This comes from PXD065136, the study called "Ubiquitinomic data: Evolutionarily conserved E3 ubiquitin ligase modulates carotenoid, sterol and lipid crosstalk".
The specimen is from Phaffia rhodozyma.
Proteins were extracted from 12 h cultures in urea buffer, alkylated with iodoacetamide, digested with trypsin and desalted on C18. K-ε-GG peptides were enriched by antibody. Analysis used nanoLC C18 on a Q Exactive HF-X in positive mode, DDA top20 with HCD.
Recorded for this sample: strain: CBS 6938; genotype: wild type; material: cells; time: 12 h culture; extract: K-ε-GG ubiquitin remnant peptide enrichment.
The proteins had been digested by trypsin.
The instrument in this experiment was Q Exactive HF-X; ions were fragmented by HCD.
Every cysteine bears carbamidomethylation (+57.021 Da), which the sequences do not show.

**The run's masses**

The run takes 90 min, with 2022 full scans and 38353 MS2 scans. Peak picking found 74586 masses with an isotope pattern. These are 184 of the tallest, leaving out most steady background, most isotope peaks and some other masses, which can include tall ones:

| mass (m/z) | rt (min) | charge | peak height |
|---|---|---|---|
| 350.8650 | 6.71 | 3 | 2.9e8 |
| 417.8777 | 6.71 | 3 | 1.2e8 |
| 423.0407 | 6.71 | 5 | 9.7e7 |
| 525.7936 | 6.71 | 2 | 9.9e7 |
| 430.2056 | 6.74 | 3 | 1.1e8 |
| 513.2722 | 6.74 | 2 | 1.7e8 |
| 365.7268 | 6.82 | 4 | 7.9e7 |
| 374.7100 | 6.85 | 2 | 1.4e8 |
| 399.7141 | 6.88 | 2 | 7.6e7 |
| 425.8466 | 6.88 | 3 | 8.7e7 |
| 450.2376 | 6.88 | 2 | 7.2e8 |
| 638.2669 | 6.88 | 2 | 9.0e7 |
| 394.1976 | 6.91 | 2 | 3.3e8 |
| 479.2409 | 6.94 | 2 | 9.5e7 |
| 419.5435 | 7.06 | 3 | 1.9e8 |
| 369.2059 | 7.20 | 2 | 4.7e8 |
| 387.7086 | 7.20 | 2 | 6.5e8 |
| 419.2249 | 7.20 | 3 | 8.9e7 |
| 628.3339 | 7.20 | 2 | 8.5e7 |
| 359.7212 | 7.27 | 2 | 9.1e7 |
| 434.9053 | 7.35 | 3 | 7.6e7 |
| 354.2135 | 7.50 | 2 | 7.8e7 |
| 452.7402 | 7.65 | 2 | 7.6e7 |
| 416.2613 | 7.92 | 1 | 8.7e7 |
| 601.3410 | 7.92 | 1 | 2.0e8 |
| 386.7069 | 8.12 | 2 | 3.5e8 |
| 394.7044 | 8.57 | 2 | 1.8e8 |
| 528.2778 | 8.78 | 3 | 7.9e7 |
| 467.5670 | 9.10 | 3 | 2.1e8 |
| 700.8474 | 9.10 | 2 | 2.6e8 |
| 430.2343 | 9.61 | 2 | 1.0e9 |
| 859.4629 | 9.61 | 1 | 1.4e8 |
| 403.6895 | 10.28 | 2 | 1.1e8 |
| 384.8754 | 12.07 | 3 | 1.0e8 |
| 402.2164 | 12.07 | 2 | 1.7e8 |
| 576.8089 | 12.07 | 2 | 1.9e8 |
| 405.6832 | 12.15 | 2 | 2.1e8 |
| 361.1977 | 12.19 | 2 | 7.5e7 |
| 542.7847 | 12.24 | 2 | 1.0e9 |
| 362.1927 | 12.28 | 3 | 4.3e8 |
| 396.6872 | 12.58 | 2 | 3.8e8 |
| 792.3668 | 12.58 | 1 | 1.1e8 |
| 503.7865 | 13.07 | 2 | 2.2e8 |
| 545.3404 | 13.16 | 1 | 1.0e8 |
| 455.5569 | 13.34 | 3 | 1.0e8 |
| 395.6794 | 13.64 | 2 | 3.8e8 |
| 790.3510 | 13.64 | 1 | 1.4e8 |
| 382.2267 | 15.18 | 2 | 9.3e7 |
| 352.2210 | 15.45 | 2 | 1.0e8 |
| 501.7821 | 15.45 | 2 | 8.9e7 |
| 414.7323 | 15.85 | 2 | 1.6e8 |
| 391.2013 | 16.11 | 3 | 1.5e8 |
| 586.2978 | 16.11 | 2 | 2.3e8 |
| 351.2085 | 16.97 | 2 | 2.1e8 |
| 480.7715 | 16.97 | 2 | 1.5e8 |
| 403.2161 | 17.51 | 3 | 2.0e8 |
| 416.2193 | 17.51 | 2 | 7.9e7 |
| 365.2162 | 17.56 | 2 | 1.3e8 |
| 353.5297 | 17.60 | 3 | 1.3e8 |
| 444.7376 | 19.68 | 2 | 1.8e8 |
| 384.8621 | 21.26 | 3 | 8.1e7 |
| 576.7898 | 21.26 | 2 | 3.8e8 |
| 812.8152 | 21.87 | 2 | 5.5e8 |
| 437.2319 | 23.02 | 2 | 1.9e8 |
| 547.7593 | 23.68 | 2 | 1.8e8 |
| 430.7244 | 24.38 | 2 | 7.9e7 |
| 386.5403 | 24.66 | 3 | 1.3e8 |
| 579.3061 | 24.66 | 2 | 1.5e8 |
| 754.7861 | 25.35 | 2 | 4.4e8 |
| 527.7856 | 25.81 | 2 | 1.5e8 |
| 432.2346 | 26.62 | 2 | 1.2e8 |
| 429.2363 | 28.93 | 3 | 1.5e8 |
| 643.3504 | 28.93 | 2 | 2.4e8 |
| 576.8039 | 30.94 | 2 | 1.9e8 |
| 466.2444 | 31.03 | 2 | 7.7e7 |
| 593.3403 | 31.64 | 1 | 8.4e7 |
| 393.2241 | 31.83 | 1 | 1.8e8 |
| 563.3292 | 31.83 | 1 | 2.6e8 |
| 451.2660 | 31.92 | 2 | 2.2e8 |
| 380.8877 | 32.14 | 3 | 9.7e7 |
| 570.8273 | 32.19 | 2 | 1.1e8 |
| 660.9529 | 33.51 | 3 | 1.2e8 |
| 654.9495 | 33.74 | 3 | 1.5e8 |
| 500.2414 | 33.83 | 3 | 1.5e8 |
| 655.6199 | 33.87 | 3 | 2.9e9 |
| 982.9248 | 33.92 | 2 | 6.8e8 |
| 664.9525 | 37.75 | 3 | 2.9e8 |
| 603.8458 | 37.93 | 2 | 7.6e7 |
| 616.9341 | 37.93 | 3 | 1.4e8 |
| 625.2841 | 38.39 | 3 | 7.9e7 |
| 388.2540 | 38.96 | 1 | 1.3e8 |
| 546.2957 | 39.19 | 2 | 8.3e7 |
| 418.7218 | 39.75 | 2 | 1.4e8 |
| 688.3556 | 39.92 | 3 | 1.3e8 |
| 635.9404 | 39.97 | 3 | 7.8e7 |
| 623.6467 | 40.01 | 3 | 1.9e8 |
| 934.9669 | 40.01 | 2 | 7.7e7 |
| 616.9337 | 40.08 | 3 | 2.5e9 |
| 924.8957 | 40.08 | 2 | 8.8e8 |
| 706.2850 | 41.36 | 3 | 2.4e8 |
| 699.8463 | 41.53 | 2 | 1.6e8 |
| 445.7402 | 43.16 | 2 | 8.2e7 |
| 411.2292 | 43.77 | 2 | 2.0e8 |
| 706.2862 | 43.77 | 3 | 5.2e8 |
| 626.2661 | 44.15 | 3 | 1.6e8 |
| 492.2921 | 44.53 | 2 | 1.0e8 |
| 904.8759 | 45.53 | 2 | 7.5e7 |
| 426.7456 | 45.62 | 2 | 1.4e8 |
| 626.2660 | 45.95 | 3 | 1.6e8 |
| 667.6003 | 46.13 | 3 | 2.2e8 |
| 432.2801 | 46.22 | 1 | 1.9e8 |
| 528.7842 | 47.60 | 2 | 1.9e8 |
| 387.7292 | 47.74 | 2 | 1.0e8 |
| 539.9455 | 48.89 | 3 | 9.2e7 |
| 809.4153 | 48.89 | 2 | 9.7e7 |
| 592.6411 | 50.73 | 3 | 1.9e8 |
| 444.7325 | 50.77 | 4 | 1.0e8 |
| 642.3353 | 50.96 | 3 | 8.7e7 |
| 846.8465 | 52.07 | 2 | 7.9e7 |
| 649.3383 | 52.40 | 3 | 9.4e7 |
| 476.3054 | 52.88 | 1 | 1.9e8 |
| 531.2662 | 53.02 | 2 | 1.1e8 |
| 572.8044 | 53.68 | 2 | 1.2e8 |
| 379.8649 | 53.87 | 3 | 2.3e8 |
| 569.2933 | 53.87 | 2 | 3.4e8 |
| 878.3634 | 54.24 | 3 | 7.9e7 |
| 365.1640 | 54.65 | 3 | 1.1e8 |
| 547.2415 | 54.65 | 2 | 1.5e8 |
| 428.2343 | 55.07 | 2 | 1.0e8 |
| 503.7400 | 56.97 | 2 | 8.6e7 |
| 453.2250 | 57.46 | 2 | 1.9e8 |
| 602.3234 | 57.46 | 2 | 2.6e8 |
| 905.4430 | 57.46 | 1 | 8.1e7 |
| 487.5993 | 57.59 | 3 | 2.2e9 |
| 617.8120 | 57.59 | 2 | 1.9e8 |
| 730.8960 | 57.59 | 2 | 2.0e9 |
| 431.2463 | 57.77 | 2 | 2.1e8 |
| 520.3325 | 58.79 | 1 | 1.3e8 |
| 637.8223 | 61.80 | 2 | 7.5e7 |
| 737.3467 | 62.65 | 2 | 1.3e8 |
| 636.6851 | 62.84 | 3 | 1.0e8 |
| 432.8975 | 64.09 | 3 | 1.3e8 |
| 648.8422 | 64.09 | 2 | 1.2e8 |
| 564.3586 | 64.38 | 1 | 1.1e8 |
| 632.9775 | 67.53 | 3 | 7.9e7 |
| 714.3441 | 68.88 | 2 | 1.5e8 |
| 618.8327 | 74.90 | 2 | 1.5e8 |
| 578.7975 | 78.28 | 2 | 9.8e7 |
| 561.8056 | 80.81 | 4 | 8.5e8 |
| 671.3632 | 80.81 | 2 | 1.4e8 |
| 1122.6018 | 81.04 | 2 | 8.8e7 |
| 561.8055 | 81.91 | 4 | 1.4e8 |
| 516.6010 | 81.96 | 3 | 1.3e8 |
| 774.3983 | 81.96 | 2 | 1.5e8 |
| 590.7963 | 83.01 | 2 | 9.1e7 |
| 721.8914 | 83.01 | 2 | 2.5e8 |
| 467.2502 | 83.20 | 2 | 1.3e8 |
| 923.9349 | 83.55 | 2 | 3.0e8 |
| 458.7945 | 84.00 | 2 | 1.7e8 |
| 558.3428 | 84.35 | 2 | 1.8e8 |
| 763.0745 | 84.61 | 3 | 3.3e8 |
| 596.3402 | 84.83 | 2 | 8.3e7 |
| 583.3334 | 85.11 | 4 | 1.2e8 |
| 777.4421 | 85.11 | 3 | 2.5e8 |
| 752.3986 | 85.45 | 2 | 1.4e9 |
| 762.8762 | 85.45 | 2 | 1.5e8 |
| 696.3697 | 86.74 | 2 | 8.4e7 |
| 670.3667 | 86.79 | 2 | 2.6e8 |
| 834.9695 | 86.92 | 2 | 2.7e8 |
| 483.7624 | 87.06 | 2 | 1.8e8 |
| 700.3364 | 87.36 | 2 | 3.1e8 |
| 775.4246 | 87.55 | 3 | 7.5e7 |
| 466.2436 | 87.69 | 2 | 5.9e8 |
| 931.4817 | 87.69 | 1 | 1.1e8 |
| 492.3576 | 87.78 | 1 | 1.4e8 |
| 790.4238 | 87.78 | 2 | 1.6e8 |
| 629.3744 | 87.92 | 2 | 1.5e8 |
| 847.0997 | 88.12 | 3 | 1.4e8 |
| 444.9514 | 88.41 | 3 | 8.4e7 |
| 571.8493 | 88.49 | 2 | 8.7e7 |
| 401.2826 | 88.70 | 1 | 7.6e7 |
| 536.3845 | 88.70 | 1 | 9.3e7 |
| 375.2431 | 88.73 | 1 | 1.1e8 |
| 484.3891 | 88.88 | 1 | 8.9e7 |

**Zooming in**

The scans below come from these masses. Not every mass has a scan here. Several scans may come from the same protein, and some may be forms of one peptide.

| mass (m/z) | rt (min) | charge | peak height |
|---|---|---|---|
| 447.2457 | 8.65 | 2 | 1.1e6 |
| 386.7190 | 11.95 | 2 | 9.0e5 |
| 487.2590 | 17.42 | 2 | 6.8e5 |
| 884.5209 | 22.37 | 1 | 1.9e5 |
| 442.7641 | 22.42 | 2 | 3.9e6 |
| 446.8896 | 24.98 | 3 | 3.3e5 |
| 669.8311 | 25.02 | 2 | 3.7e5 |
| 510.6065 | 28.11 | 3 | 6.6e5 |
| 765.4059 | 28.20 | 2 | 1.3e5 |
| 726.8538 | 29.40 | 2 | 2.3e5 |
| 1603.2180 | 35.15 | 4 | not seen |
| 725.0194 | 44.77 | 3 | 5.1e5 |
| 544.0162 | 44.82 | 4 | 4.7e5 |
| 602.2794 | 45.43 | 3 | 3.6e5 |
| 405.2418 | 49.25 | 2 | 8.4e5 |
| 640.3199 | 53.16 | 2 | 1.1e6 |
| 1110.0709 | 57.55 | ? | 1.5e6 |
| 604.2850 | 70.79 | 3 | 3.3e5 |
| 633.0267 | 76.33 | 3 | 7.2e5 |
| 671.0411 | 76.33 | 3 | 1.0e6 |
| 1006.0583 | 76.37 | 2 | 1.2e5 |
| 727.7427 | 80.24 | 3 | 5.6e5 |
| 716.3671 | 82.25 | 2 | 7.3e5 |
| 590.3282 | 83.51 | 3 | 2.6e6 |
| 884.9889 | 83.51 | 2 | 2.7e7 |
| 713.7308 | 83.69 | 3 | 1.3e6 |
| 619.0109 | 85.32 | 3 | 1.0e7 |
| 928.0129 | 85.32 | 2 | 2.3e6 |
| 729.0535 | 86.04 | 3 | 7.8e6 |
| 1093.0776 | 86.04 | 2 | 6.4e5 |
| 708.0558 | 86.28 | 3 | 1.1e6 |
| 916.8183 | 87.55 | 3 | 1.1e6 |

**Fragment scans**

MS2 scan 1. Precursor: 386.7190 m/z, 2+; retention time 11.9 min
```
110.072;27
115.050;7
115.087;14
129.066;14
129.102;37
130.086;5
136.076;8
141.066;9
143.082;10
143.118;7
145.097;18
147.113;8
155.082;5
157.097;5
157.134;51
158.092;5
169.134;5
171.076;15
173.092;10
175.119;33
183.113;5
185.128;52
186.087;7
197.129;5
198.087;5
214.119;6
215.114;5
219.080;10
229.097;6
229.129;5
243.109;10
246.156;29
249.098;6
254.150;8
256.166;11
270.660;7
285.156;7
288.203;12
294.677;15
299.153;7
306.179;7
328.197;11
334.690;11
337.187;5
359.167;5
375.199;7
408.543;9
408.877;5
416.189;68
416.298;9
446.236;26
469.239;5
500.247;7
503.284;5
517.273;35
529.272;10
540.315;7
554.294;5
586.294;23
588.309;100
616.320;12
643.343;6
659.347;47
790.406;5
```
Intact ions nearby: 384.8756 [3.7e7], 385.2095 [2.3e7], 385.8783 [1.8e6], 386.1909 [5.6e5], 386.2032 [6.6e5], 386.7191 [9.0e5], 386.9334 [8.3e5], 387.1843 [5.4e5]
What each peak is:
588.309  y6
185.128  b2
157.134  a2
659.347  y7
517.273  y5
175.119  y1
246.156  y2
446.236  y4
115.087  internal AA-CO
256.166  b3
143.082  internal AA
500.247  y5-NH3
375.199  y3
285.156  internal AAAA
214.119  internal AAA
158.092  y1-NH3
229.129  y2-NH3
Top candidate: LAAAAEAR [0.99]

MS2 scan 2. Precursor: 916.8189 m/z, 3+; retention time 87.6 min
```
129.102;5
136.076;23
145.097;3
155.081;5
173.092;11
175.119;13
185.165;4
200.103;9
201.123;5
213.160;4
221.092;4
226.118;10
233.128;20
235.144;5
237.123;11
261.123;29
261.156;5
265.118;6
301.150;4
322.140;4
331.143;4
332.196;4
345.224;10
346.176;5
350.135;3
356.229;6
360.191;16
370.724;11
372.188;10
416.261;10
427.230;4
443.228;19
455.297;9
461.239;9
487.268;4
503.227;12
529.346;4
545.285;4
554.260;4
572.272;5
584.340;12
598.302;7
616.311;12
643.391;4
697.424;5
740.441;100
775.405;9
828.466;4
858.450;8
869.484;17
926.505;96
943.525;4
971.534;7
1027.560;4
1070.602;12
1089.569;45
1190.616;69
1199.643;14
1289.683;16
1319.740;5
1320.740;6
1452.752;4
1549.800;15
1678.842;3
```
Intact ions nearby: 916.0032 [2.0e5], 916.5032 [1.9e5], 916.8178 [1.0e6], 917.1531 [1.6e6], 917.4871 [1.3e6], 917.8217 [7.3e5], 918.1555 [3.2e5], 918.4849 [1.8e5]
What each peak is:
740.441  y7
926.505  y9
1190.616  y11
1089.569  y10
261.123  internal PY
136.076  immonium Y
233.128  internal PY-CO
869.484  y8
360.191  internal PYV
1289.683  y12
1549.800  y14
1199.643  b10
175.119  y1
503.227  b5
616.311  b6
584.340  internal K(gg)LVE
1070.602  b9
370.724  y7++
237.123  internal TY-CO
173.092  b2
345.224  y3
372.188  b4
416.261  y4
226.118  b3-H2O
200.103  internal AQ
455.297  internal K(gg)LV
461.239  internal PYVT
775.405  y14++
858.450  b7
971.534  b8
598.302  b6-H2O
265.118  internal TY
356.229  internal LK(gg)
201.123  internal VT
155.081  b2-H2O
301.150  internal TAQ
1452.752  y13
529.346  y5
322.140  internal TYG
643.391  y6
545.285  y10++
331.143  internal AQM
221.092  internal YG
213.160  internal LV
487.268  internal MLK(gg)
185.165  internal LV-CO
1678.842  y15
350.135  internal YGE
145.097  a2
Top candidate: ATAQMLK(gg)LVEPYVTYGEPNLAAVR [0.99]

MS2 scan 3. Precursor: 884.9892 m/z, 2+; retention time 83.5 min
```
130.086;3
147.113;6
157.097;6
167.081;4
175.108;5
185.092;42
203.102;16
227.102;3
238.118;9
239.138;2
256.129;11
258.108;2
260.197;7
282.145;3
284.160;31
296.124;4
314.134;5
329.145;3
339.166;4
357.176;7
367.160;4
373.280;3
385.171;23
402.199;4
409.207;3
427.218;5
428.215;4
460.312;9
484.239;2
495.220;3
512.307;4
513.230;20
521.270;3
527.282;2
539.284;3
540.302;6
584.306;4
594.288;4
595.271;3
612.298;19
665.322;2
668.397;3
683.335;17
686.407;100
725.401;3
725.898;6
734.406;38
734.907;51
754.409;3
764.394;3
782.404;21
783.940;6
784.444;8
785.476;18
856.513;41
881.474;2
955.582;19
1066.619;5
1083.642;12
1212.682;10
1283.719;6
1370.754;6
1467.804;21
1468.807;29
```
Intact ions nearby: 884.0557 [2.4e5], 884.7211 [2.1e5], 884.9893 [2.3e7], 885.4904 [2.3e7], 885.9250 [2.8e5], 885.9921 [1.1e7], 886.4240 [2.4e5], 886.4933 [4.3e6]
What each peak is:
686.407  y6
734.907  y14++ isotope
185.092  b2-H2O
856.513  y8
734.406  y14++
284.160  b3-H2O
1468.807  y14 isotope
385.171  internal PSAE
1467.804  y14
513.230  internal PSAEQ
612.298  internal PSAEQV
955.582  y9
785.476  y7
203.102  b2
1083.642  y10
256.129  internal PSA
1212.682  y11
238.118  internal PSA-H2O
460.312  y4
784.444  y15++ isotope
260.197  y2
357.176  internal EQV
147.113  y1
540.302  internal PESLL
1370.754  y13
1283.719  y12
725.898  y14-NH3++
783.940  y15++
1066.619  y10-NH3
427.218  internal PESL
314.134  internal PES
175.108  a2
339.166  internal EQV-H2O
296.124  internal PES-H2O
428.215  internal AEQV
227.102  internal PE
668.397  y6-H2O
130.086  y1-NH3
329.145  internal AEQ
373.280  y3
539.284  b6-H2O
725.401  y14-H2O++
258.108  internal EQ
Top candidate: TTVPSAEQVAVPESLLK [0.99]

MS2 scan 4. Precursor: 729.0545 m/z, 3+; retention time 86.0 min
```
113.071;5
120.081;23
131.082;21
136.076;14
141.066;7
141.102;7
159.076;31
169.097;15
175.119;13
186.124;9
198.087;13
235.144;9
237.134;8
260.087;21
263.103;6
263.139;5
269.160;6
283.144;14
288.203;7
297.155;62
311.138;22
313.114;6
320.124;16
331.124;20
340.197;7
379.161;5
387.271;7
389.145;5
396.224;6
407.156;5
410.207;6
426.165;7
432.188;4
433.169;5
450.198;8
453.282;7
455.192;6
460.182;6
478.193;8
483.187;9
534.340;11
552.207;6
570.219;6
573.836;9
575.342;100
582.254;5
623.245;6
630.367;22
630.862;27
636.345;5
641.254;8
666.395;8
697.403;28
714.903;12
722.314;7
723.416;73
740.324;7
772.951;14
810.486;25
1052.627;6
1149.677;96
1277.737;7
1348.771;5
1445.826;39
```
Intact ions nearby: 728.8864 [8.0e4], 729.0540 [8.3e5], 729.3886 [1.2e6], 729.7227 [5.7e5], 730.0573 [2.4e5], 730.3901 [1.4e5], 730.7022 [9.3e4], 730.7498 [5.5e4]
What each peak is:
575.342  y8++
1149.677  y8
723.416  y11++
297.155  internal PAQ
1445.826  y11
159.076  b2
697.403  y5
630.862  y9-NH3++
810.486  y6
120.081  immonium F
311.138  internal FY
260.087  internal SGD
131.082  a2
331.124  b4
320.124  internal GDF
169.097  internal PA
772.951  y12++
136.076  immonium Y
283.144  internal FY-CO
198.087  b3-H2O
175.119  y1
714.903  y11-NH3++
534.340  y4
483.187  internal GDFY
235.144  internal YV-CO
450.198  a5
478.193  b5
641.254  b6
740.324  b7
426.165  internal DFY
1277.737  y9
722.314  b7-H2O
141.102  internal PA-CO
141.066  b2-H2O
288.203  y2
340.197  internal PK(gg)
387.271  y3
453.282  internal PK(gg)I
1052.627  y7
410.207  internal FYV
263.103  internal DF
396.224  internal VPAQ
460.182  b5-H2O
313.114  b4-H2O
623.245  b6-H2O
1348.771  y10
407.156  internal SGDF
263.139  internal YV
636.345  internal PAQPK(gg)
Top candidate: ASGDFYVPAQPK(gg)IYFVIR [0.99]

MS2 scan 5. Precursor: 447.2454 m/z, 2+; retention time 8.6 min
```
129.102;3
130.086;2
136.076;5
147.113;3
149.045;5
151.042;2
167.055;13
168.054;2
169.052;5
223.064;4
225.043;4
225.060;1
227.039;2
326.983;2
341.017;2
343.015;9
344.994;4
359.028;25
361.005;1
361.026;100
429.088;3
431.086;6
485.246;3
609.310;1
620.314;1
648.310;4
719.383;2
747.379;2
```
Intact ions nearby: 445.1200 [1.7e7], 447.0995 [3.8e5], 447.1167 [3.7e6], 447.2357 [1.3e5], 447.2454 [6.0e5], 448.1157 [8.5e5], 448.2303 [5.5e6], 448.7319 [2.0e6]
What each peak is:
136.076  immonium Y
648.310  b5
485.246  b4
147.113  y1
129.102  y1-H2O
719.383  y6-H2O
130.086  y1-NH3
747.379  b6
620.314  a5
Top candidate: RAEQYVK [0.65]

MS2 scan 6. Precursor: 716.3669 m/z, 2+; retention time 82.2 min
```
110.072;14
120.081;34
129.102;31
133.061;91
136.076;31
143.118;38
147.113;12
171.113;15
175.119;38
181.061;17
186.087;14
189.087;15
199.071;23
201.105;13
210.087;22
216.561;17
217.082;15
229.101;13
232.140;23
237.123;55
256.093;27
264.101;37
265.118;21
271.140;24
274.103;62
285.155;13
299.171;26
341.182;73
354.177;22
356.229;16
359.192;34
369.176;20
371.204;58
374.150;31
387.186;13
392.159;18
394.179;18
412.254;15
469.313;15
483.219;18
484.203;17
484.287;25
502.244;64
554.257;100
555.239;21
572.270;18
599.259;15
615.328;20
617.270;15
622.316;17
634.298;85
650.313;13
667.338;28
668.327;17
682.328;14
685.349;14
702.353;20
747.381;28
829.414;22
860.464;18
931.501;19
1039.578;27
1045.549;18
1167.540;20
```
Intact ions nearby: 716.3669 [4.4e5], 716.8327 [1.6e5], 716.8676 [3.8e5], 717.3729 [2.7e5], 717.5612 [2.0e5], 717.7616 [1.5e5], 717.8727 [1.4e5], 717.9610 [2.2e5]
What each peak is:
554.257  b6-H2O
133.061  y1
634.298  y4
502.244  internal K(gg)QM
274.103  b3
371.204  internal K(gg)Q
143.118  internal GI-CO
264.101  y2
359.192  a4
374.150  y3-H2O
747.381  y5
667.338  b7-H2O
256.093  b3-H2O
299.171  internal INA
484.287  internal IK(gg)Q
199.071  b2-H2O
555.239  b6-NH3
369.176  b4-H2O
615.328  internal IK(gg)QM
931.501  y7
483.219  b5-H2O
392.159  y3
572.270  b6
860.464  y6
1045.549  y8
668.327  b7-NH3
484.203  b5-NH3
356.229  internal IK(gg)
217.082  b2
171.113  internal GI
469.313  internal LIK(gg)
412.254  internal INAL
189.087  a2
617.270  y4-NH3
685.349  b7
186.087  internal NA
285.155  internal GIN
387.186  b4
Top candidate: ESGINALIK(gg)QMN [0.99]

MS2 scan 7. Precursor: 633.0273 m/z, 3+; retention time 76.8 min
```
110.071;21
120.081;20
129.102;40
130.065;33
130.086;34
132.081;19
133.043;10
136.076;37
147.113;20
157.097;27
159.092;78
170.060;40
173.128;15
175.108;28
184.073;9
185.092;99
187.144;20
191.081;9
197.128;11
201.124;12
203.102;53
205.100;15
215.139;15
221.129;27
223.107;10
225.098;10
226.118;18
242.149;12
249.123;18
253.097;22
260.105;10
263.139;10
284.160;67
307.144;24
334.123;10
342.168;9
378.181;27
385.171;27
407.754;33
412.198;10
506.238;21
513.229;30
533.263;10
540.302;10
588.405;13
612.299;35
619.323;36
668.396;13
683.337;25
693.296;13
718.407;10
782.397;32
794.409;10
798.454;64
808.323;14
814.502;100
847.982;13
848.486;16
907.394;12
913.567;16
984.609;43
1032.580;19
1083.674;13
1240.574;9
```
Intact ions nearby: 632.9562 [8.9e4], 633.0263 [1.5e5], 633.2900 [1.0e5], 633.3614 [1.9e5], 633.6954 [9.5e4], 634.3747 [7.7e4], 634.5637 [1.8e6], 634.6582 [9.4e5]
Compared with scan 3, this peptide measures about 128.10 Da heavier. Shared peaks include that scan's b2 and y1. Moved by the same mass: that scan's y4 to 588.405 (y5 here), y6 to 814.502 (y7 here), y7 to 913.567 (y8 here), y8 to 984.609 (y9 here), y9 to 1083.674 (y10 here).
What each peak is:
814.502  y7
185.092  b2-H2O
284.160  b3-H2O
798.454  y15++
203.102  b2
984.609  y9
129.102  y1-H2O
612.299  internal PSAEQV
130.086  y1-NH3
407.754  y7++
513.229  internal PSAEQ
175.108  a2
385.171  internal PSAE
147.113  y1
848.486  y16++ isotope
913.567  y8
668.396  internal PESLLK
1083.674  y10
847.982  y16++
588.405  y5
540.302  internal PESLL
Top candidate: TTVPSAEQVAVPESLLKK [0.90]

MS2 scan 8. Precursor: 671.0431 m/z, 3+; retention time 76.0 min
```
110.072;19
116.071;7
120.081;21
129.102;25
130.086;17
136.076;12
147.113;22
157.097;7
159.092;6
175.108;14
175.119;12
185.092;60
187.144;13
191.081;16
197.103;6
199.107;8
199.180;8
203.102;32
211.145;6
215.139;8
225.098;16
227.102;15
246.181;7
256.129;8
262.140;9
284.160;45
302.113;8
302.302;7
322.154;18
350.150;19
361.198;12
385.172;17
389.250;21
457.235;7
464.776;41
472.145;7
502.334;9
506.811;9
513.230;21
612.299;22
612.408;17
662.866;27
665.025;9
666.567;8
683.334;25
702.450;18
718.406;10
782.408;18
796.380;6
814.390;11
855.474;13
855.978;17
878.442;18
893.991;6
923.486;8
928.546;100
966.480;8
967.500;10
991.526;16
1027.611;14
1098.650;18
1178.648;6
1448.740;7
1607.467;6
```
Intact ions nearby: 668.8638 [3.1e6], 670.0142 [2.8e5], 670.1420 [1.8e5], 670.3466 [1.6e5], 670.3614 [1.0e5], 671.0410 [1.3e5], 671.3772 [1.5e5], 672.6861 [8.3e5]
Relative to scan 7, this peptide measures about 114.05 Da heavier. The peaks in common include that scan's b2 and y1. Moved by the same mass, divided by the ion's charge: that scan's y5 to 702.450, y7 to 928.546, y7++ to 464.776, y8 to 1027.611, y9 to 1098.650.
What each peak is:
928.546  y7
185.092  b2-H2O
284.160  b3-H2O
464.776  y7++
203.102  b2
129.102  y1-H2O
612.299  internal PSAEQV
147.113  y1
389.250  y2
513.230  internal PSAEQ
1098.650  y9
702.450  y5
385.172  internal PSAE
855.978  y15++ isotope
130.086  y1-NH3
227.102  internal PE
175.108  a2
1027.611  y8
855.474  y15++
814.390  b8
502.334  y3
199.107  internal PE-CO
966.480  b10-H2O
256.129  internal PSA
796.380  b8-H2O
Top candidate: TTVPSAEQVAVPESLLK(gg)K [0.99]

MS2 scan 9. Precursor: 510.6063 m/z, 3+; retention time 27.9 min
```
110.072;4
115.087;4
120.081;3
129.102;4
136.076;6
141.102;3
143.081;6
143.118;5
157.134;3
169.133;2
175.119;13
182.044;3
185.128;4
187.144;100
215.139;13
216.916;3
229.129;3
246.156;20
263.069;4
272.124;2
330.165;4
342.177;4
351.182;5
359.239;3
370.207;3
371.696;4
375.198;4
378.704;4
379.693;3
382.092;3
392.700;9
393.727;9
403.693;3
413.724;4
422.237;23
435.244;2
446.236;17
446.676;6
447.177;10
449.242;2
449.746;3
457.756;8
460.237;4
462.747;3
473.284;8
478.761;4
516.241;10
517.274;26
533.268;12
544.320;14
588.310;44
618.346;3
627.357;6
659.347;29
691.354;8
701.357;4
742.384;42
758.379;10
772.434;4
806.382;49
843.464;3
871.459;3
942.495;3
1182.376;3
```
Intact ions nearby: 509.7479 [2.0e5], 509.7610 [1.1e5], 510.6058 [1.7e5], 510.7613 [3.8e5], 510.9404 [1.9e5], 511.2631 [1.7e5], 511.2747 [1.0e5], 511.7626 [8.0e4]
Compared with scan 1, this peptide measures about 757.37 Da heavier. The peaks in common include scan 1's y1, y2, y3, y4, y5, y6 and y7. Shifted by that mass: scan 1's b2 to 942.495 (b7 here).
What each peak is:
588.310  y6
659.347  y7
517.274  y5
246.156  y2
446.236  y4
175.119  y1
758.379  b5
516.241  b4
772.434  y8
375.198  y3
379.693  b5++
462.747  b7-H2O++
942.495  b7
843.464  a6
871.459  b6
229.129  y2-NH3
272.124  internal AAE
Top candidate: TREEK(gg)LAAAAEAR [0.99]
Looks chimeric with: TIDM(ox)ANIAR, 2+, precursor 510.76. Ions: b2 215.139, b3 330.165, y3 359.239, y4 473.284, y5 544.320, y6 691.354, y7 806.382

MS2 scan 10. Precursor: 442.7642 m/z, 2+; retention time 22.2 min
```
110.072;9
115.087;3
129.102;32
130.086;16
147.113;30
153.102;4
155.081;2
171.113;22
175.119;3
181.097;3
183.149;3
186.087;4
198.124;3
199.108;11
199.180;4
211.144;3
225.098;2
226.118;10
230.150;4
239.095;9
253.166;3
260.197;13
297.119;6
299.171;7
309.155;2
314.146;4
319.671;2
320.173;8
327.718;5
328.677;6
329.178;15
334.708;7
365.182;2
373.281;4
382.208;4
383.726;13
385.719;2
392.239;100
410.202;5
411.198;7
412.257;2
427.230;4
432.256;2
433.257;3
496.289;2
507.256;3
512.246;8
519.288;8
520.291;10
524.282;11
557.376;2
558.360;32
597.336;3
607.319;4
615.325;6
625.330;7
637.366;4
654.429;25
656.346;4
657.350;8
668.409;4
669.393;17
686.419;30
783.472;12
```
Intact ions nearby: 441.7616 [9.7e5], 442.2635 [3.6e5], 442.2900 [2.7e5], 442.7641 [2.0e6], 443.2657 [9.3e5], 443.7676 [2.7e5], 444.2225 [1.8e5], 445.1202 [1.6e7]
What each peak is:
392.239  y7++
129.102  y1-H2O
558.360  y5
686.419  y6
147.113  y1
171.113  a2
669.393  y6-NH3
130.086  y1-NH3
383.726  y7-NH3++
260.197  y2
783.472  y7
199.108  b2
524.282  internal PQGQI
226.118  internal PQ
512.246  b5
625.330  b6
411.198  internal PQGQ
299.171  a3
637.366  internal PQGQII
607.319  b6-H2O
314.146  internal QGQ
186.087  internal QG
373.281  y3
427.230  internal QGQI
198.124  internal PQ-CO
597.336  a6
181.097  b2-H2O
309.155  b3-H2O
412.257  internal GQII
Top candidate: TPQGQIIK [0.99]

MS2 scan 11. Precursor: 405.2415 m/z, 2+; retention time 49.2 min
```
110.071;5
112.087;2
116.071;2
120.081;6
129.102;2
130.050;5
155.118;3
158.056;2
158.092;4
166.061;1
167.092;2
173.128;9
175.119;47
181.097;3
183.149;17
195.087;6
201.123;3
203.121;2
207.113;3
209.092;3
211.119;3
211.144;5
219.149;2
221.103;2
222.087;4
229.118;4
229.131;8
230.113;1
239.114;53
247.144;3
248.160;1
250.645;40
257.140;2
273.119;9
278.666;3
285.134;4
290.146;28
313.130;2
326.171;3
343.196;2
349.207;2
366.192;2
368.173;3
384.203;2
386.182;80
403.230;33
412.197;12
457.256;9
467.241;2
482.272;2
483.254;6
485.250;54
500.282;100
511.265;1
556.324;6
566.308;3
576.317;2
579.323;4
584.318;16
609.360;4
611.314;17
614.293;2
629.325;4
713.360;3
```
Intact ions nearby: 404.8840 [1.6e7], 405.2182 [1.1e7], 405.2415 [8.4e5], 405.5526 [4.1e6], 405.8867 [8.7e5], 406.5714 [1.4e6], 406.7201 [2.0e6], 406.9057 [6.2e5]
What each peak is:
173.128  a2
120.081  immonium F
609.360  y5
201.123  b2
349.207  y3
129.102  y1-H2O
248.160  y2
Top candidate: SIFLTTK [0.80]
Looks chimeric with: THFVVEPIDR, 3+, precursor 404.88. Ions: y1 175.119, b2 239.114, y2 290.146, b3 386.182, y3 403.230, b4 485.250, y4 500.282, b5 584.318, y5 629.325, b6 713.360

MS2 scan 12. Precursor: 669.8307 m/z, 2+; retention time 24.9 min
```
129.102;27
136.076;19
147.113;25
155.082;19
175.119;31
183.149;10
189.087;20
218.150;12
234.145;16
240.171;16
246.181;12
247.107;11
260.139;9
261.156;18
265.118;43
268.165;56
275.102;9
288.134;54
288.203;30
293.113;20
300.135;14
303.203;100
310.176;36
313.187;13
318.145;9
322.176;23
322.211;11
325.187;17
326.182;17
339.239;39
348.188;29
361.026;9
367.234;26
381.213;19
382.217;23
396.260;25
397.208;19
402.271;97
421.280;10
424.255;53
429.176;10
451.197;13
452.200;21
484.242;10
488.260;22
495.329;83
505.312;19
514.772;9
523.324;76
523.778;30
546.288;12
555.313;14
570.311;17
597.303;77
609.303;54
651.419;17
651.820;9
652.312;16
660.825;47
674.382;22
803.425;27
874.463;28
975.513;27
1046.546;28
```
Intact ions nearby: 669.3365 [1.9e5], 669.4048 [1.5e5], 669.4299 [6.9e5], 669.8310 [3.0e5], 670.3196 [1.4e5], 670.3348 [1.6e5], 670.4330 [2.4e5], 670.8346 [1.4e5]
What each peak is:
660.825  parent-H2O++
265.118  a2
175.119  y1
288.203  y2
523.778  y9++
874.463  y7
1046.546  y9
975.513  y8
803.425  y6
674.382  y5
488.260  y8++
293.113  b2
136.076  immonium Y
546.288  y4
275.102  b2-H2O
514.772  y9-H2O++
Top candidate: EYATAEKEEIR [0.99]

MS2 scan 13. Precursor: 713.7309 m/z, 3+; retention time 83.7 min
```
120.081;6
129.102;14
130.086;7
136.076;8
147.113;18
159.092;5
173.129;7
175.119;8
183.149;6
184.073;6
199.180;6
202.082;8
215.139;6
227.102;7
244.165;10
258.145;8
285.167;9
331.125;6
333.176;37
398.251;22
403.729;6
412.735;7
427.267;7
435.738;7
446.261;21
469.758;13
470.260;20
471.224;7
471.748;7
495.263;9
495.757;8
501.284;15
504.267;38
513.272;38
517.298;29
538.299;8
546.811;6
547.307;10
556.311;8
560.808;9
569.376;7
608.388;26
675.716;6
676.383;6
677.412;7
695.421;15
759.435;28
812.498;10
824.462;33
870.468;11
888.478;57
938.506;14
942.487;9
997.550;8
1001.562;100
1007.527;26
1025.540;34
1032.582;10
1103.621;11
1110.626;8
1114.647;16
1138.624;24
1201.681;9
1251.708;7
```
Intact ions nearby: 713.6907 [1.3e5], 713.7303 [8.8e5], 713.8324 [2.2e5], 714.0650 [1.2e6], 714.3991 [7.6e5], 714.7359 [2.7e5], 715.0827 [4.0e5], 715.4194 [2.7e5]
What each peak is:
1001.562  y8
888.478  y7
513.272  b9++
504.267  b9-H2O++
333.176  y3
1025.540  b9
824.462  b7
517.298  y5
759.435  y6
608.388  b5
1007.527  b9-H2O
1138.624  b10
398.251  b3
446.261  y4
147.113  y1
1114.647  y9
501.284  y8++
695.421  b6
938.506  b8
129.102  y1-H2O
469.758  b8++
870.468  y7-H2O
560.808  b10-H2O++
285.167  b2
1201.681  y10
1110.626  a10
258.145  y2-H2O
202.082  internal NS
997.550  y17-NH3++
556.311  internal IEK(gg)A
677.412  b6-H2O
130.086  y1-NH3
435.738  y7-H2O++
412.735  b7++
1251.708  b11
427.267  internal K(gg)AL
331.125  internal SEN
184.073  internal NS-H2O
403.729  b7-H2O++
Top candidate: QRIPLSENSIIEK(gg)ALGEK [0.98]

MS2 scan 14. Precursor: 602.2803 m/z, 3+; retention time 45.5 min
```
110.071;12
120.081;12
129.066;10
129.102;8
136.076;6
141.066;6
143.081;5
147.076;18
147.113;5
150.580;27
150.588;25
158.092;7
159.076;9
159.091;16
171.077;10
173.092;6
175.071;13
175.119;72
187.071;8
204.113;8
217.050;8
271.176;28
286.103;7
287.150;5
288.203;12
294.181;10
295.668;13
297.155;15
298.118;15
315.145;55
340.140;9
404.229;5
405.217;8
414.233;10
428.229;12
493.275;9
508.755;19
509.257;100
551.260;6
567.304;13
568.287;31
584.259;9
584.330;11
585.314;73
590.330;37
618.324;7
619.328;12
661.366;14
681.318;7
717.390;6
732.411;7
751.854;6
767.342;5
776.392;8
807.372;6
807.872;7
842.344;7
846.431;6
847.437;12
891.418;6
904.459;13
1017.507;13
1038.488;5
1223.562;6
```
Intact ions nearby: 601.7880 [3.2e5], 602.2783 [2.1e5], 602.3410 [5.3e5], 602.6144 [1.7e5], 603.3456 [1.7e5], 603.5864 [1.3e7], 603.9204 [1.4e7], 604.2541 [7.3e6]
What each peak is:
590.330  y5
147.076  a2
297.155  internal PAQ
661.366  y6
295.668  y5++
175.071  b2
120.081  immonium F
110.071  immonium H
294.181  y2
493.275  y4
776.392  y7
129.102  y1-H2O
286.103  b3-NH3
807.872  y15-NH3++ isotope
807.372  y15-NH3++
1223.562  y11
891.418  y8
751.854  y14++
147.113  y1
1038.488  y9
404.229  y3-H2O
767.342  b8
Top candidate: SSQAAHGQFDDAPAQFK [0.99]

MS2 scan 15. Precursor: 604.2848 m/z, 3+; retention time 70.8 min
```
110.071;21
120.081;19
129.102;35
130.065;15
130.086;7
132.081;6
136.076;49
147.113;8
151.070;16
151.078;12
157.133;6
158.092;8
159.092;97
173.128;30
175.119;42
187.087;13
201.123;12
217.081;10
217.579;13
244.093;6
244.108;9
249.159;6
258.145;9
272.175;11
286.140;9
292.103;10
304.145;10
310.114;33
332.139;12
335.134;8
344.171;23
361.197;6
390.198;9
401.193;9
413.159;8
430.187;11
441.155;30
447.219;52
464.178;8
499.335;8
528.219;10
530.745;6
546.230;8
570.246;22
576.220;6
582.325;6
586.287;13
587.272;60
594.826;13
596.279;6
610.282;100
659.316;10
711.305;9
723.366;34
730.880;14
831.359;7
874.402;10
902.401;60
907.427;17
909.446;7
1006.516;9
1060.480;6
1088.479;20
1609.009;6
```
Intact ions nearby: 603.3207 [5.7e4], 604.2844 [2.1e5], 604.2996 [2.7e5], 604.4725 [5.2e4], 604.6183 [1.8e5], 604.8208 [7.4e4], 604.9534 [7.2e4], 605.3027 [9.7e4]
What each peak is:
610.282  y5
159.092  immonium W
902.401  b9
447.219  y4
136.076  immonium Y
129.102  y1-H2O
723.366  y6
110.071  immonium H
1088.479  b10
187.087  y3-NH3++
528.219  b5-H2O
659.316  b6
874.402  a9
258.145  y2-H2O
286.140  internal IDG
390.198  y3
546.230  b5
464.178  internal YGNE
147.113  y1
335.134  internal YGN
831.359  b8
909.446  y7
130.086  y1-NH3
1060.480  a10
244.093  internal NE
Top candidate: SGYTHIDGAWIYGNEK [0.99]

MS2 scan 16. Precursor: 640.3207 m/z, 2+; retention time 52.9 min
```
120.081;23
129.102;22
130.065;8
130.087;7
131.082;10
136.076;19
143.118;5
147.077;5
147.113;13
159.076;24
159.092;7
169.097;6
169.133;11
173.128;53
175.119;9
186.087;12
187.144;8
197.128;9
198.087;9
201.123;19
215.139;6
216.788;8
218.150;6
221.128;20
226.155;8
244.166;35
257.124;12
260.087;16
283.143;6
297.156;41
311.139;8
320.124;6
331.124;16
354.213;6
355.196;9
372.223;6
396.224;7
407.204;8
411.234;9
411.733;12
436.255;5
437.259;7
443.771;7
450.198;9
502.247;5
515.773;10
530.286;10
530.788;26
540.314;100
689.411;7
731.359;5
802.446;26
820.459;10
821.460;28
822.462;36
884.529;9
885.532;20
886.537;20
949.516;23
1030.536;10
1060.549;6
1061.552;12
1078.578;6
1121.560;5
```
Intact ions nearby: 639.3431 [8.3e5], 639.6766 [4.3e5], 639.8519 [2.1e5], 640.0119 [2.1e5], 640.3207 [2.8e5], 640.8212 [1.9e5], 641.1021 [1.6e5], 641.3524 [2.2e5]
Compared with scan 4, the neutral mass is about 905.51 Da lighter. Recurring here: scan 4's b2 and b4. Moved by the same mass: that scan's y7 to 147.113 (y1 here), y8 to 244.166 (y2 here), y9 to 372.223 (y3 here), y11 to 540.314 (y5 here).
What each peak is:
540.314  y5
297.156  internal PAQ
244.166  y2
802.446  y7
159.076  b2
120.081  immonium F
949.516  y8
129.102  y1-H2O
136.076  immonium Y
331.124  b4
260.087  internal SGD
147.113  y1
131.082  a2
198.087  b3-H2O
355.196  y3-NH3
226.155  y2-H2O
396.224  internal VPAQ
130.087  y1-NH3
320.124  internal GDF
372.223  y3
354.213  y3-H2O
1121.560  y10
Top candidate: ASGDFYVPAQPK [0.99]

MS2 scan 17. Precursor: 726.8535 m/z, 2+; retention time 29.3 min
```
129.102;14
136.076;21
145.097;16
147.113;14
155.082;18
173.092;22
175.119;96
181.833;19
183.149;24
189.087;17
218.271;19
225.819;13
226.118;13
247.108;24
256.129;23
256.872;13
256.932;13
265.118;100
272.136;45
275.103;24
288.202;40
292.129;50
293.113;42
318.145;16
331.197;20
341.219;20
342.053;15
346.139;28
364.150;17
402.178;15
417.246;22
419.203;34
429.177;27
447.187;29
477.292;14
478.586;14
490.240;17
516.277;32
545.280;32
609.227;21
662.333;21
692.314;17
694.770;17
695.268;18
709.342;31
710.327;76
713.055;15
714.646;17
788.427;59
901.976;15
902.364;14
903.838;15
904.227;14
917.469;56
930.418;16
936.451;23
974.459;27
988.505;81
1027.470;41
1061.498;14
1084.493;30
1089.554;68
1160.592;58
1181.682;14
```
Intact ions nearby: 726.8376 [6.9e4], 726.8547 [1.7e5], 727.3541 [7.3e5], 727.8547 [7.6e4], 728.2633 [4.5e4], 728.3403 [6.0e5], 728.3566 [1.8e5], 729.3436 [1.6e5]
Relative to scan 12, this peptide measures about 114.05 Da heavier. Recurring here: scan 12's b2, y1 and y2. Moved by the same mass, divided by the ion's charge: that scan's y5 to 788.427, y6 to 917.469, y7 to 988.505, y8 to 1089.554, y8++ to 545.280.
What each peak is:
265.118  a2
175.119  y1
988.505  y7
1089.554  y8
788.427  y5
1160.592  y9
917.469  y6
293.113  b2
288.202  y2
545.280  y8++
447.187  b4-H2O
346.139  b3-H2O
275.103  b2-H2O
417.246  y3
173.092  internal AT
662.333  y10++
136.076  immonium Y
155.082  internal AT-H2O
364.150  b3
145.097  internal AT-CO
Top candidate: EYATAEK(gg)EEIR [0.99]

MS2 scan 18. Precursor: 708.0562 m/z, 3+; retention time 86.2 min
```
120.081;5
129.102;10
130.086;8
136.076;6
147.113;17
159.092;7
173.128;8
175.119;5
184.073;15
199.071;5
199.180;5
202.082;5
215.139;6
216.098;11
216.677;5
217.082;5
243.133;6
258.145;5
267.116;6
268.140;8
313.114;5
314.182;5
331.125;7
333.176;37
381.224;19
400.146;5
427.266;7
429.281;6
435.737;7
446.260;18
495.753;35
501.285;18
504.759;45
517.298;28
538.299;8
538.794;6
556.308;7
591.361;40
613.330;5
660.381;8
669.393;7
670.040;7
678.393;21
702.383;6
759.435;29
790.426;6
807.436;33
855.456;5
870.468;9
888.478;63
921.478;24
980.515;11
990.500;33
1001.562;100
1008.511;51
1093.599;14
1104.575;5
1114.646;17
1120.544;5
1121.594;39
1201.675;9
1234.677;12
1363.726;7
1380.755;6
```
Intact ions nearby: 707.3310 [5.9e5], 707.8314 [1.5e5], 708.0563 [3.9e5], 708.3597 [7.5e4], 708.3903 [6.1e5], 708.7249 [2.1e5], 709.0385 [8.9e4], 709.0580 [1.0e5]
Compared with scan 13, this peptide measures about 17.02 Da lighter. Recurring here: scan 13's y4, y5, y6, y7, y8, y8++, y9 and y10. Moved by the same mass: scan 13's b2 to 268.140, b3 to 381.224, b5 to 591.361, b6 to 678.393, b7 to 807.436.
What each peak is:
1001.562  y8
888.478  y7
1008.511  b9
504.759  b9++
591.361  b5
1121.594  b10
333.176  y3
495.753  b9-H2O++
990.500  b9-H2O
807.436  b7
759.435  y6
517.298  y5
921.478  b8
678.393  b6
381.224  b3
446.260  y4
501.285  y8++
147.113  y1
1114.646  y9
184.073  internal NS-H2O
1093.599  a10
1234.677  b11
980.515  a9
129.102  y1-H2O
870.468  y7-H2O
1201.675  y10
268.140  b2
660.381  b6-H2O
130.086  y1-NH3
427.266  internal K(gg)AL
1363.726  b12
435.737  y7-H2O++
331.125  internal SEN
556.308  internal IEK(gg)A
702.383  parent-NH3+++
243.133  internal IE
215.139  internal IE-CO
199.071  internal SE-H2O
217.082  internal SE
202.082  internal NS
1104.575  b10-NH3
313.114  internal SEN-H2O
258.145  y2-H2O
314.182  internal K(gg)A
Top candidate: (pyro)-QRIPLSENSIIEK(gg)ALGEK [0.99]

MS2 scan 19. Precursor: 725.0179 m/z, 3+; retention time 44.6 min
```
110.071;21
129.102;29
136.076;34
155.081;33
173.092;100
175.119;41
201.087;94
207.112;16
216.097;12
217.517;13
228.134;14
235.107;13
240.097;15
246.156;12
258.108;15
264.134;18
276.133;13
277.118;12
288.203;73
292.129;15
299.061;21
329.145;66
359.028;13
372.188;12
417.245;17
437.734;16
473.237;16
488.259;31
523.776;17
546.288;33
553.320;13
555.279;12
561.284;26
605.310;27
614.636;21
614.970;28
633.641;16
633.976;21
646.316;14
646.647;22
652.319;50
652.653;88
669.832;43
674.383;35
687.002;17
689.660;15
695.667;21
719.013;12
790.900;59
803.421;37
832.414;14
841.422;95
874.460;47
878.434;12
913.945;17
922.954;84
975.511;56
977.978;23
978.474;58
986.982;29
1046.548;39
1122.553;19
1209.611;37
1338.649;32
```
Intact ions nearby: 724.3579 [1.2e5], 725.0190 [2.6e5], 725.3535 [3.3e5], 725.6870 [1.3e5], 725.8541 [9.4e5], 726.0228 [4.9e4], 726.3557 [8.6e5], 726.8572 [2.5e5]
Relative to scan 17, this peptide measures about 720.34 Da heavier. Shared peaks include that scan's y1, y2 and y3.
What each peak is:
173.092  a2
841.422  y13++
201.087  b2
922.954  y14++
288.203  y2
329.145  b3
790.900  y12++
978.474  y15-NH3++
975.511  y8
874.460  y7
669.832  y11++
175.119  y1
1046.548  y9
1209.611  y10
803.421  y6
674.383  y5
136.076  immonium Y
546.288  y4
1338.649  y11
488.259  y8++
986.982  y15++
605.310  y10++
977.978  y15-H2O++
264.134  internal QY-CO
417.245  y3
523.776  y9++
913.945  y14-H2O++
207.112  internal YA-CO
473.237  internal TK(gg)E
437.734  y7++
258.108  internal EQ
240.097  internal EQ-H2O
292.129  internal QY
832.414  y13-H2O++
235.107  internal YA
372.188  internal K(gg)E
719.013  parent-H2O+++
Top candidate: AEQYTK(gg)EYATAEKEEIR [0.99]

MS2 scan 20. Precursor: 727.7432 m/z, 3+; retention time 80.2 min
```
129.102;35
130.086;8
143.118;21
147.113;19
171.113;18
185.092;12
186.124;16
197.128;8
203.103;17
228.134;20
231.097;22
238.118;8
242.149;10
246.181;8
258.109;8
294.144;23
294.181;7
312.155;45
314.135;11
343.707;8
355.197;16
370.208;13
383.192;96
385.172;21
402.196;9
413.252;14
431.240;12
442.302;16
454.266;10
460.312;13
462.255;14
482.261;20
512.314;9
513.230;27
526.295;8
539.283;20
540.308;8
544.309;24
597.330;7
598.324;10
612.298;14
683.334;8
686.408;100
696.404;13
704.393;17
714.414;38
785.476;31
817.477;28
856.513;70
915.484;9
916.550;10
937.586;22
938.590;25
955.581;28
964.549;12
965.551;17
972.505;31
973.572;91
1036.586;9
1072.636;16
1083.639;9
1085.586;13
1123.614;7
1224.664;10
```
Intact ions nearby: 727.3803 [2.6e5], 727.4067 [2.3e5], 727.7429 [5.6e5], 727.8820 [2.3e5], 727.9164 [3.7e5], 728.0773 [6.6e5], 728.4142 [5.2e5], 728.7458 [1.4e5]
Against scan 3, this peptide measures about 412.24 Da heavier. Shared peaks include scan 3's y1, y4, y6, y7, y8, y9 and y10.
What each peak is:
686.408  y6
856.513  y8
714.414  b6
129.102  y1-H2O
785.476  y7
955.581  y9
513.230  internal PSAEQ
544.309  internal VK(gg)TT
385.172  internal PSAE
143.118  a2
147.113  y1
171.113  b2
442.302  y4-H2O
355.197  internal VPSA
413.252  b3
612.298  internal PSAEQV
696.404  b6-H2O
460.312  y4
314.135  internal PES
598.324  b5-NH3
1083.639  y10
343.707  y6++
130.086  y1-NH3
597.330  b5-H2O
Top candidate: AVK(gg)TTVPSAEQVAVPESLLK [0.99]
Looks chimeric with: AAVQLGWQAVHFK, 2+, precursor 727.90. Ions: b3 242.149, y2 294.181, b4 370.208, y3 431.240, y7 915.484, y8 972.505, y9 1085.586

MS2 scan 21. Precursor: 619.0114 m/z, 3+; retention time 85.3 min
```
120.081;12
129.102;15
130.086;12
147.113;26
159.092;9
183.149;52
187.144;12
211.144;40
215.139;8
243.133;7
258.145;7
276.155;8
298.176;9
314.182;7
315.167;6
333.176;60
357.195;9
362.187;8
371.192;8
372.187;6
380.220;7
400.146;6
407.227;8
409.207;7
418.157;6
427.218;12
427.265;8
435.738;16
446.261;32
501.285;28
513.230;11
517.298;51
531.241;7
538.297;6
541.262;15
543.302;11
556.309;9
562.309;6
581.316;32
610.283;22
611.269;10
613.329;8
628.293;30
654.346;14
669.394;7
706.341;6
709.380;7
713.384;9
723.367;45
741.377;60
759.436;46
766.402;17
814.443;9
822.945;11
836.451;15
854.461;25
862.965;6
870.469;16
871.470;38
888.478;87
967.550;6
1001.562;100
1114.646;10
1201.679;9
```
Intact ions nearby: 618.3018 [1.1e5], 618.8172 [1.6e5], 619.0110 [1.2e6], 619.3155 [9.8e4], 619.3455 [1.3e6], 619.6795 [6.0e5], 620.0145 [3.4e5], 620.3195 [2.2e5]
Against scan 13, this peptide measures about 284.16 Da lighter. The peaks in common include scan 13's y4, y5, y6, y7, y8, y8++, y9 and y10. Shifted by that mass: that scan's b8 to 654.346 (b6 here), b9 to 741.377 (b7 here), b10 to 854.461 (b8 here), b11 to 967.550 (b9 here).
What each peak is:
1001.562  y8
888.478  y7
333.176  y3
741.377  b7
183.149  a2
517.298  y5
759.436  y6
723.367  b7-H2O
211.144  b2
871.470  y15++
446.261  y4
581.316  y15+++
628.293  internal PLSENS
501.285  y8++
147.113  y1
854.461  b8
766.402  y13++
870.469  y7-H2O
435.738  y7-H2O++
836.451  b8-H2O
541.262  internal PLSEN
129.102  y1-H2O
654.346  b6
130.086  y1-NH3
427.218  internal PLSE
822.945  y14++
1114.646  y9
556.309  internal IEK(gg)A
713.384  a7
298.176  internal PLS
1201.679  y10
215.139  internal IE-CO
613.329  parent-NH3+++
371.192  internal ALGE
427.265  internal K(gg)AL
276.155  y2
258.145  y2-H2O
243.133  internal IE
314.182  internal K(gg)A
380.220  y6++
315.167  y3-H2O
418.157  internal SENS
372.187  internal EK(gg)
967.550  b9
Top candidate: IPLSENSIIEK(gg)ALGEK [0.99]

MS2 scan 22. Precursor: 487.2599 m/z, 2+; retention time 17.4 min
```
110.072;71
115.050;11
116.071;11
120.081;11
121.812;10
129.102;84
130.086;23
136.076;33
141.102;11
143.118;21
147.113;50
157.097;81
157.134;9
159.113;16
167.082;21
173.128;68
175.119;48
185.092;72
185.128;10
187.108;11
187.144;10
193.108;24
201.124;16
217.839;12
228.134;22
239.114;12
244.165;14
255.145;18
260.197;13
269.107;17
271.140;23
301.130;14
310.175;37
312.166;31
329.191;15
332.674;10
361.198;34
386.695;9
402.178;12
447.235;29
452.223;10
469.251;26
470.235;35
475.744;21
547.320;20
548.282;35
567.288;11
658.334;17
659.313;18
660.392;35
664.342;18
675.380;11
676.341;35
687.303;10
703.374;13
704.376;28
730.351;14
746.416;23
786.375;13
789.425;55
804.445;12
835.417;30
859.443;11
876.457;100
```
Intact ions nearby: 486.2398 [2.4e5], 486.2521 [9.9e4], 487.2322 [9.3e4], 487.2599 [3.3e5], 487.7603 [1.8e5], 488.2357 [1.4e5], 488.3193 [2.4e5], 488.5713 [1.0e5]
What each peak is:
876.457  y7
129.102  y1-H2O
157.097  a2
185.092  b2
110.072  immonium H
173.128  internal SI-CO
789.425  y6
147.113  y1
310.175  y2
548.282  y4
676.341  y5
136.076  immonium Y
447.235  y3
130.086  y1-NH3
167.082  b2-H2O
659.313  y5-NH3
664.342  b6
658.334  y5-H2O
201.124  internal SI
301.130  internal HY
239.114  internal TH
402.178  internal THY
332.674  b6++
Top candidate: PSIQTHYK [0.99]

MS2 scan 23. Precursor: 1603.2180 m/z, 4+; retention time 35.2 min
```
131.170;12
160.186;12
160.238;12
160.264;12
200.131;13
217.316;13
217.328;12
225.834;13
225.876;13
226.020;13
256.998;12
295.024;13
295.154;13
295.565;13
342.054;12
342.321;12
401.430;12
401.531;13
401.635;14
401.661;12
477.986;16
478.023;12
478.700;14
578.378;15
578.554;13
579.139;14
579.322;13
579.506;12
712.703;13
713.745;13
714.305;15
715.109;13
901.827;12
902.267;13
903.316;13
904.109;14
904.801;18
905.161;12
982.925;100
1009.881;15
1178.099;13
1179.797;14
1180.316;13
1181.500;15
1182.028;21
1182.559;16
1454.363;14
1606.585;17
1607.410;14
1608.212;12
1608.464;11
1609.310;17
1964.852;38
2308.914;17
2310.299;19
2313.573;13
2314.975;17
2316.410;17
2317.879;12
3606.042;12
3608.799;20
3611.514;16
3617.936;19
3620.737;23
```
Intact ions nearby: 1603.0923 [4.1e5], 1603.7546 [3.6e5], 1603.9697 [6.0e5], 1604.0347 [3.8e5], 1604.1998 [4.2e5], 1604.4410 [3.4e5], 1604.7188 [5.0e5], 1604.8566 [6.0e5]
What each peak is: none made
Top candidate: unknown

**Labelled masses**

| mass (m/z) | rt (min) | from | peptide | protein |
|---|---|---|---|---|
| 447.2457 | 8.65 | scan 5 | RAEQYVK (uncertain) | a variant or close relative of 60s ribosomal protein l7 (A0A0F7SQN3), if the peptide is right |
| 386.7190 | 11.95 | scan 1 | LAAAAEAR | 60s ribosomal protein l7 (A0A0F7SQN3) |
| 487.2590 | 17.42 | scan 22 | PSIQTHYK | Aldo-keto reductase (A0A0F7SLC7) |
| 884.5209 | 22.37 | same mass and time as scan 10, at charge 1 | TPQGQIIK | Uncharacterized protein (A0A0F7SE46) |
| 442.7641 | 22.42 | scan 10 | TPQGQIIK | Uncharacterized protein (A0A0F7SE46) |
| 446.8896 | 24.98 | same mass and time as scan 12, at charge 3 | EYATAEKEEIR | 60s ribosomal protein l7 (A0A0F7SQN3) |
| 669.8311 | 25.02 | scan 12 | EYATAEKEEIR | 60s ribosomal protein l7 (A0A0F7SQN3) |
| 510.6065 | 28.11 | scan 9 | TREEK(gg)LAAAAEAR | 60s ribosomal protein l7 (A0A0F7SQN3) |
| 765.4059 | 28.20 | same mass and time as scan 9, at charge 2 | TREEK(gg)LAAAAEAR | 60s ribosomal protein l7 (A0A0F7SQN3) |
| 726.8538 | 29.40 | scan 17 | EYATAEK(gg)EEIR | 60s ribosomal protein l7 (A0A0F7SQN3) |
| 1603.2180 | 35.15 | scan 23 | unknown | - |
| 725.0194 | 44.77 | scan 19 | AEQYTK(gg)EYATAEKEEIR | 60s ribosomal protein l7 (A0A0F7SQN3) |
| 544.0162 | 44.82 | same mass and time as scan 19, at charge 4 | AEQYTK(gg)EYATAEKEEIR | 60s ribosomal protein l7 (A0A0F7SQN3) |
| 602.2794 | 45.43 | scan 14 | SSQAAHGQFDDAPAQFK | Uncharacterized protein (A0A0F7SE46) |
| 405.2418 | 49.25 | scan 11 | SIFLTTK (uncertain) | Aldo-keto reductase (A0A0F7SLC7), if the peptide is right |
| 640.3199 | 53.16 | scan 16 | ASGDFYVPAQPK | 60s ribosomal protein l7 (A0A0F7SQN3) |
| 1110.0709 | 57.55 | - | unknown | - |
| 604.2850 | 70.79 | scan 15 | SGYTHIDGAWIYGNEK | Aldo-keto reductase (A0A0F7SLC7) |
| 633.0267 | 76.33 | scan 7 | TTVPSAEQVAVPESLLKK | 60s ribosomal protein l7 (A0A0F7SQN3) |
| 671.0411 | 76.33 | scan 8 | TTVPSAEQVAVPESLLK(gg)K | 60s ribosomal protein l7 (A0A0F7SQN3) |
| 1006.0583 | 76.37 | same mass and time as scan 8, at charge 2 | TTVPSAEQVAVPESLLK(gg)K | 60s ribosomal protein l7 (A0A0F7SQN3) |
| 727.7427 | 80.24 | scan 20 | AVK(gg)TTVPSAEQVAVPESLLK | 60s ribosomal protein l7 (A0A0F7SQN3) |
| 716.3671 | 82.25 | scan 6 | ESGINALIK(gg)QMN | a variant or close relative of 60s ribosomal protein l7 (A0A0F7SQN3) |
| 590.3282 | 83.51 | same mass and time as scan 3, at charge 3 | TTVPSAEQVAVPESLLK | 60s ribosomal protein l7 (A0A0F7SQN3) |
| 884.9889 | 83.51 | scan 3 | TTVPSAEQVAVPESLLK | 60s ribosomal protein l7 (A0A0F7SQN3) |
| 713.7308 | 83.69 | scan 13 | QRIPLSENSIIEK(gg)ALGEK | a variant or close relative of 60s ribosomal protein l7 (A0A0F7SQN3) |
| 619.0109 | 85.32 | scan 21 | IPLSENSIIEK(gg)ALGEK | a variant or close relative of 60s ribosomal protein l7 (A0A0F7SQN3) |
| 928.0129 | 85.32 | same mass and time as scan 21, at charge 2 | IPLSENSIIEK(gg)ALGEK | a variant or close relative of 60s ribosomal protein l7 (A0A0F7SQN3) |
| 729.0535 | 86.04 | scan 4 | ASGDFYVPAQPK(gg)IYFVIR | 60s ribosomal protein l7 (A0A0F7SQN3) |
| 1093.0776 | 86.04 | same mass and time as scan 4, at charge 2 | ASGDFYVPAQPK(gg)IYFVIR | 60s ribosomal protein l7 (A0A0F7SQN3) |
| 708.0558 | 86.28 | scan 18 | (pyro)-QRIPLSENSIIEK(gg)ALGEK | a variant or close relative of 60s ribosomal protein l7 (A0A0F7SQN3) |
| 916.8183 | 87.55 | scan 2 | ATAQMLK(gg)LVEPYVTYGEPNLAAVR | a variant or close relative of 60s ribosomal protein l7 (A0A0F7SQN3) |

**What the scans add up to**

- Scans 1, 2, 3, 4, 6, 7, 8, 9, 12, 13, 16, 17, 18, 19, 20 and 21: 13 peptides of 60s ribosomal protein l7 (A0A0F7SQN3, Phaffia rhodozyma) or of its close relatives. Scan 5 may belong here too.
- Scans 10 and 14: 2 peptides of Uncharacterized protein (A0A0F7SE46, Phaffia rhodozyma). These scans cover residues 92-108 and 145-152 of its 421 residues.
- Scans 15 and 22: 2 peptides of Aldo-keto reductase (A0A0F7SLC7, Phaffia rhodozyma). These scans cover residues 2-9 and 41-56 of its 310 residues. Scan 11 may belong here too.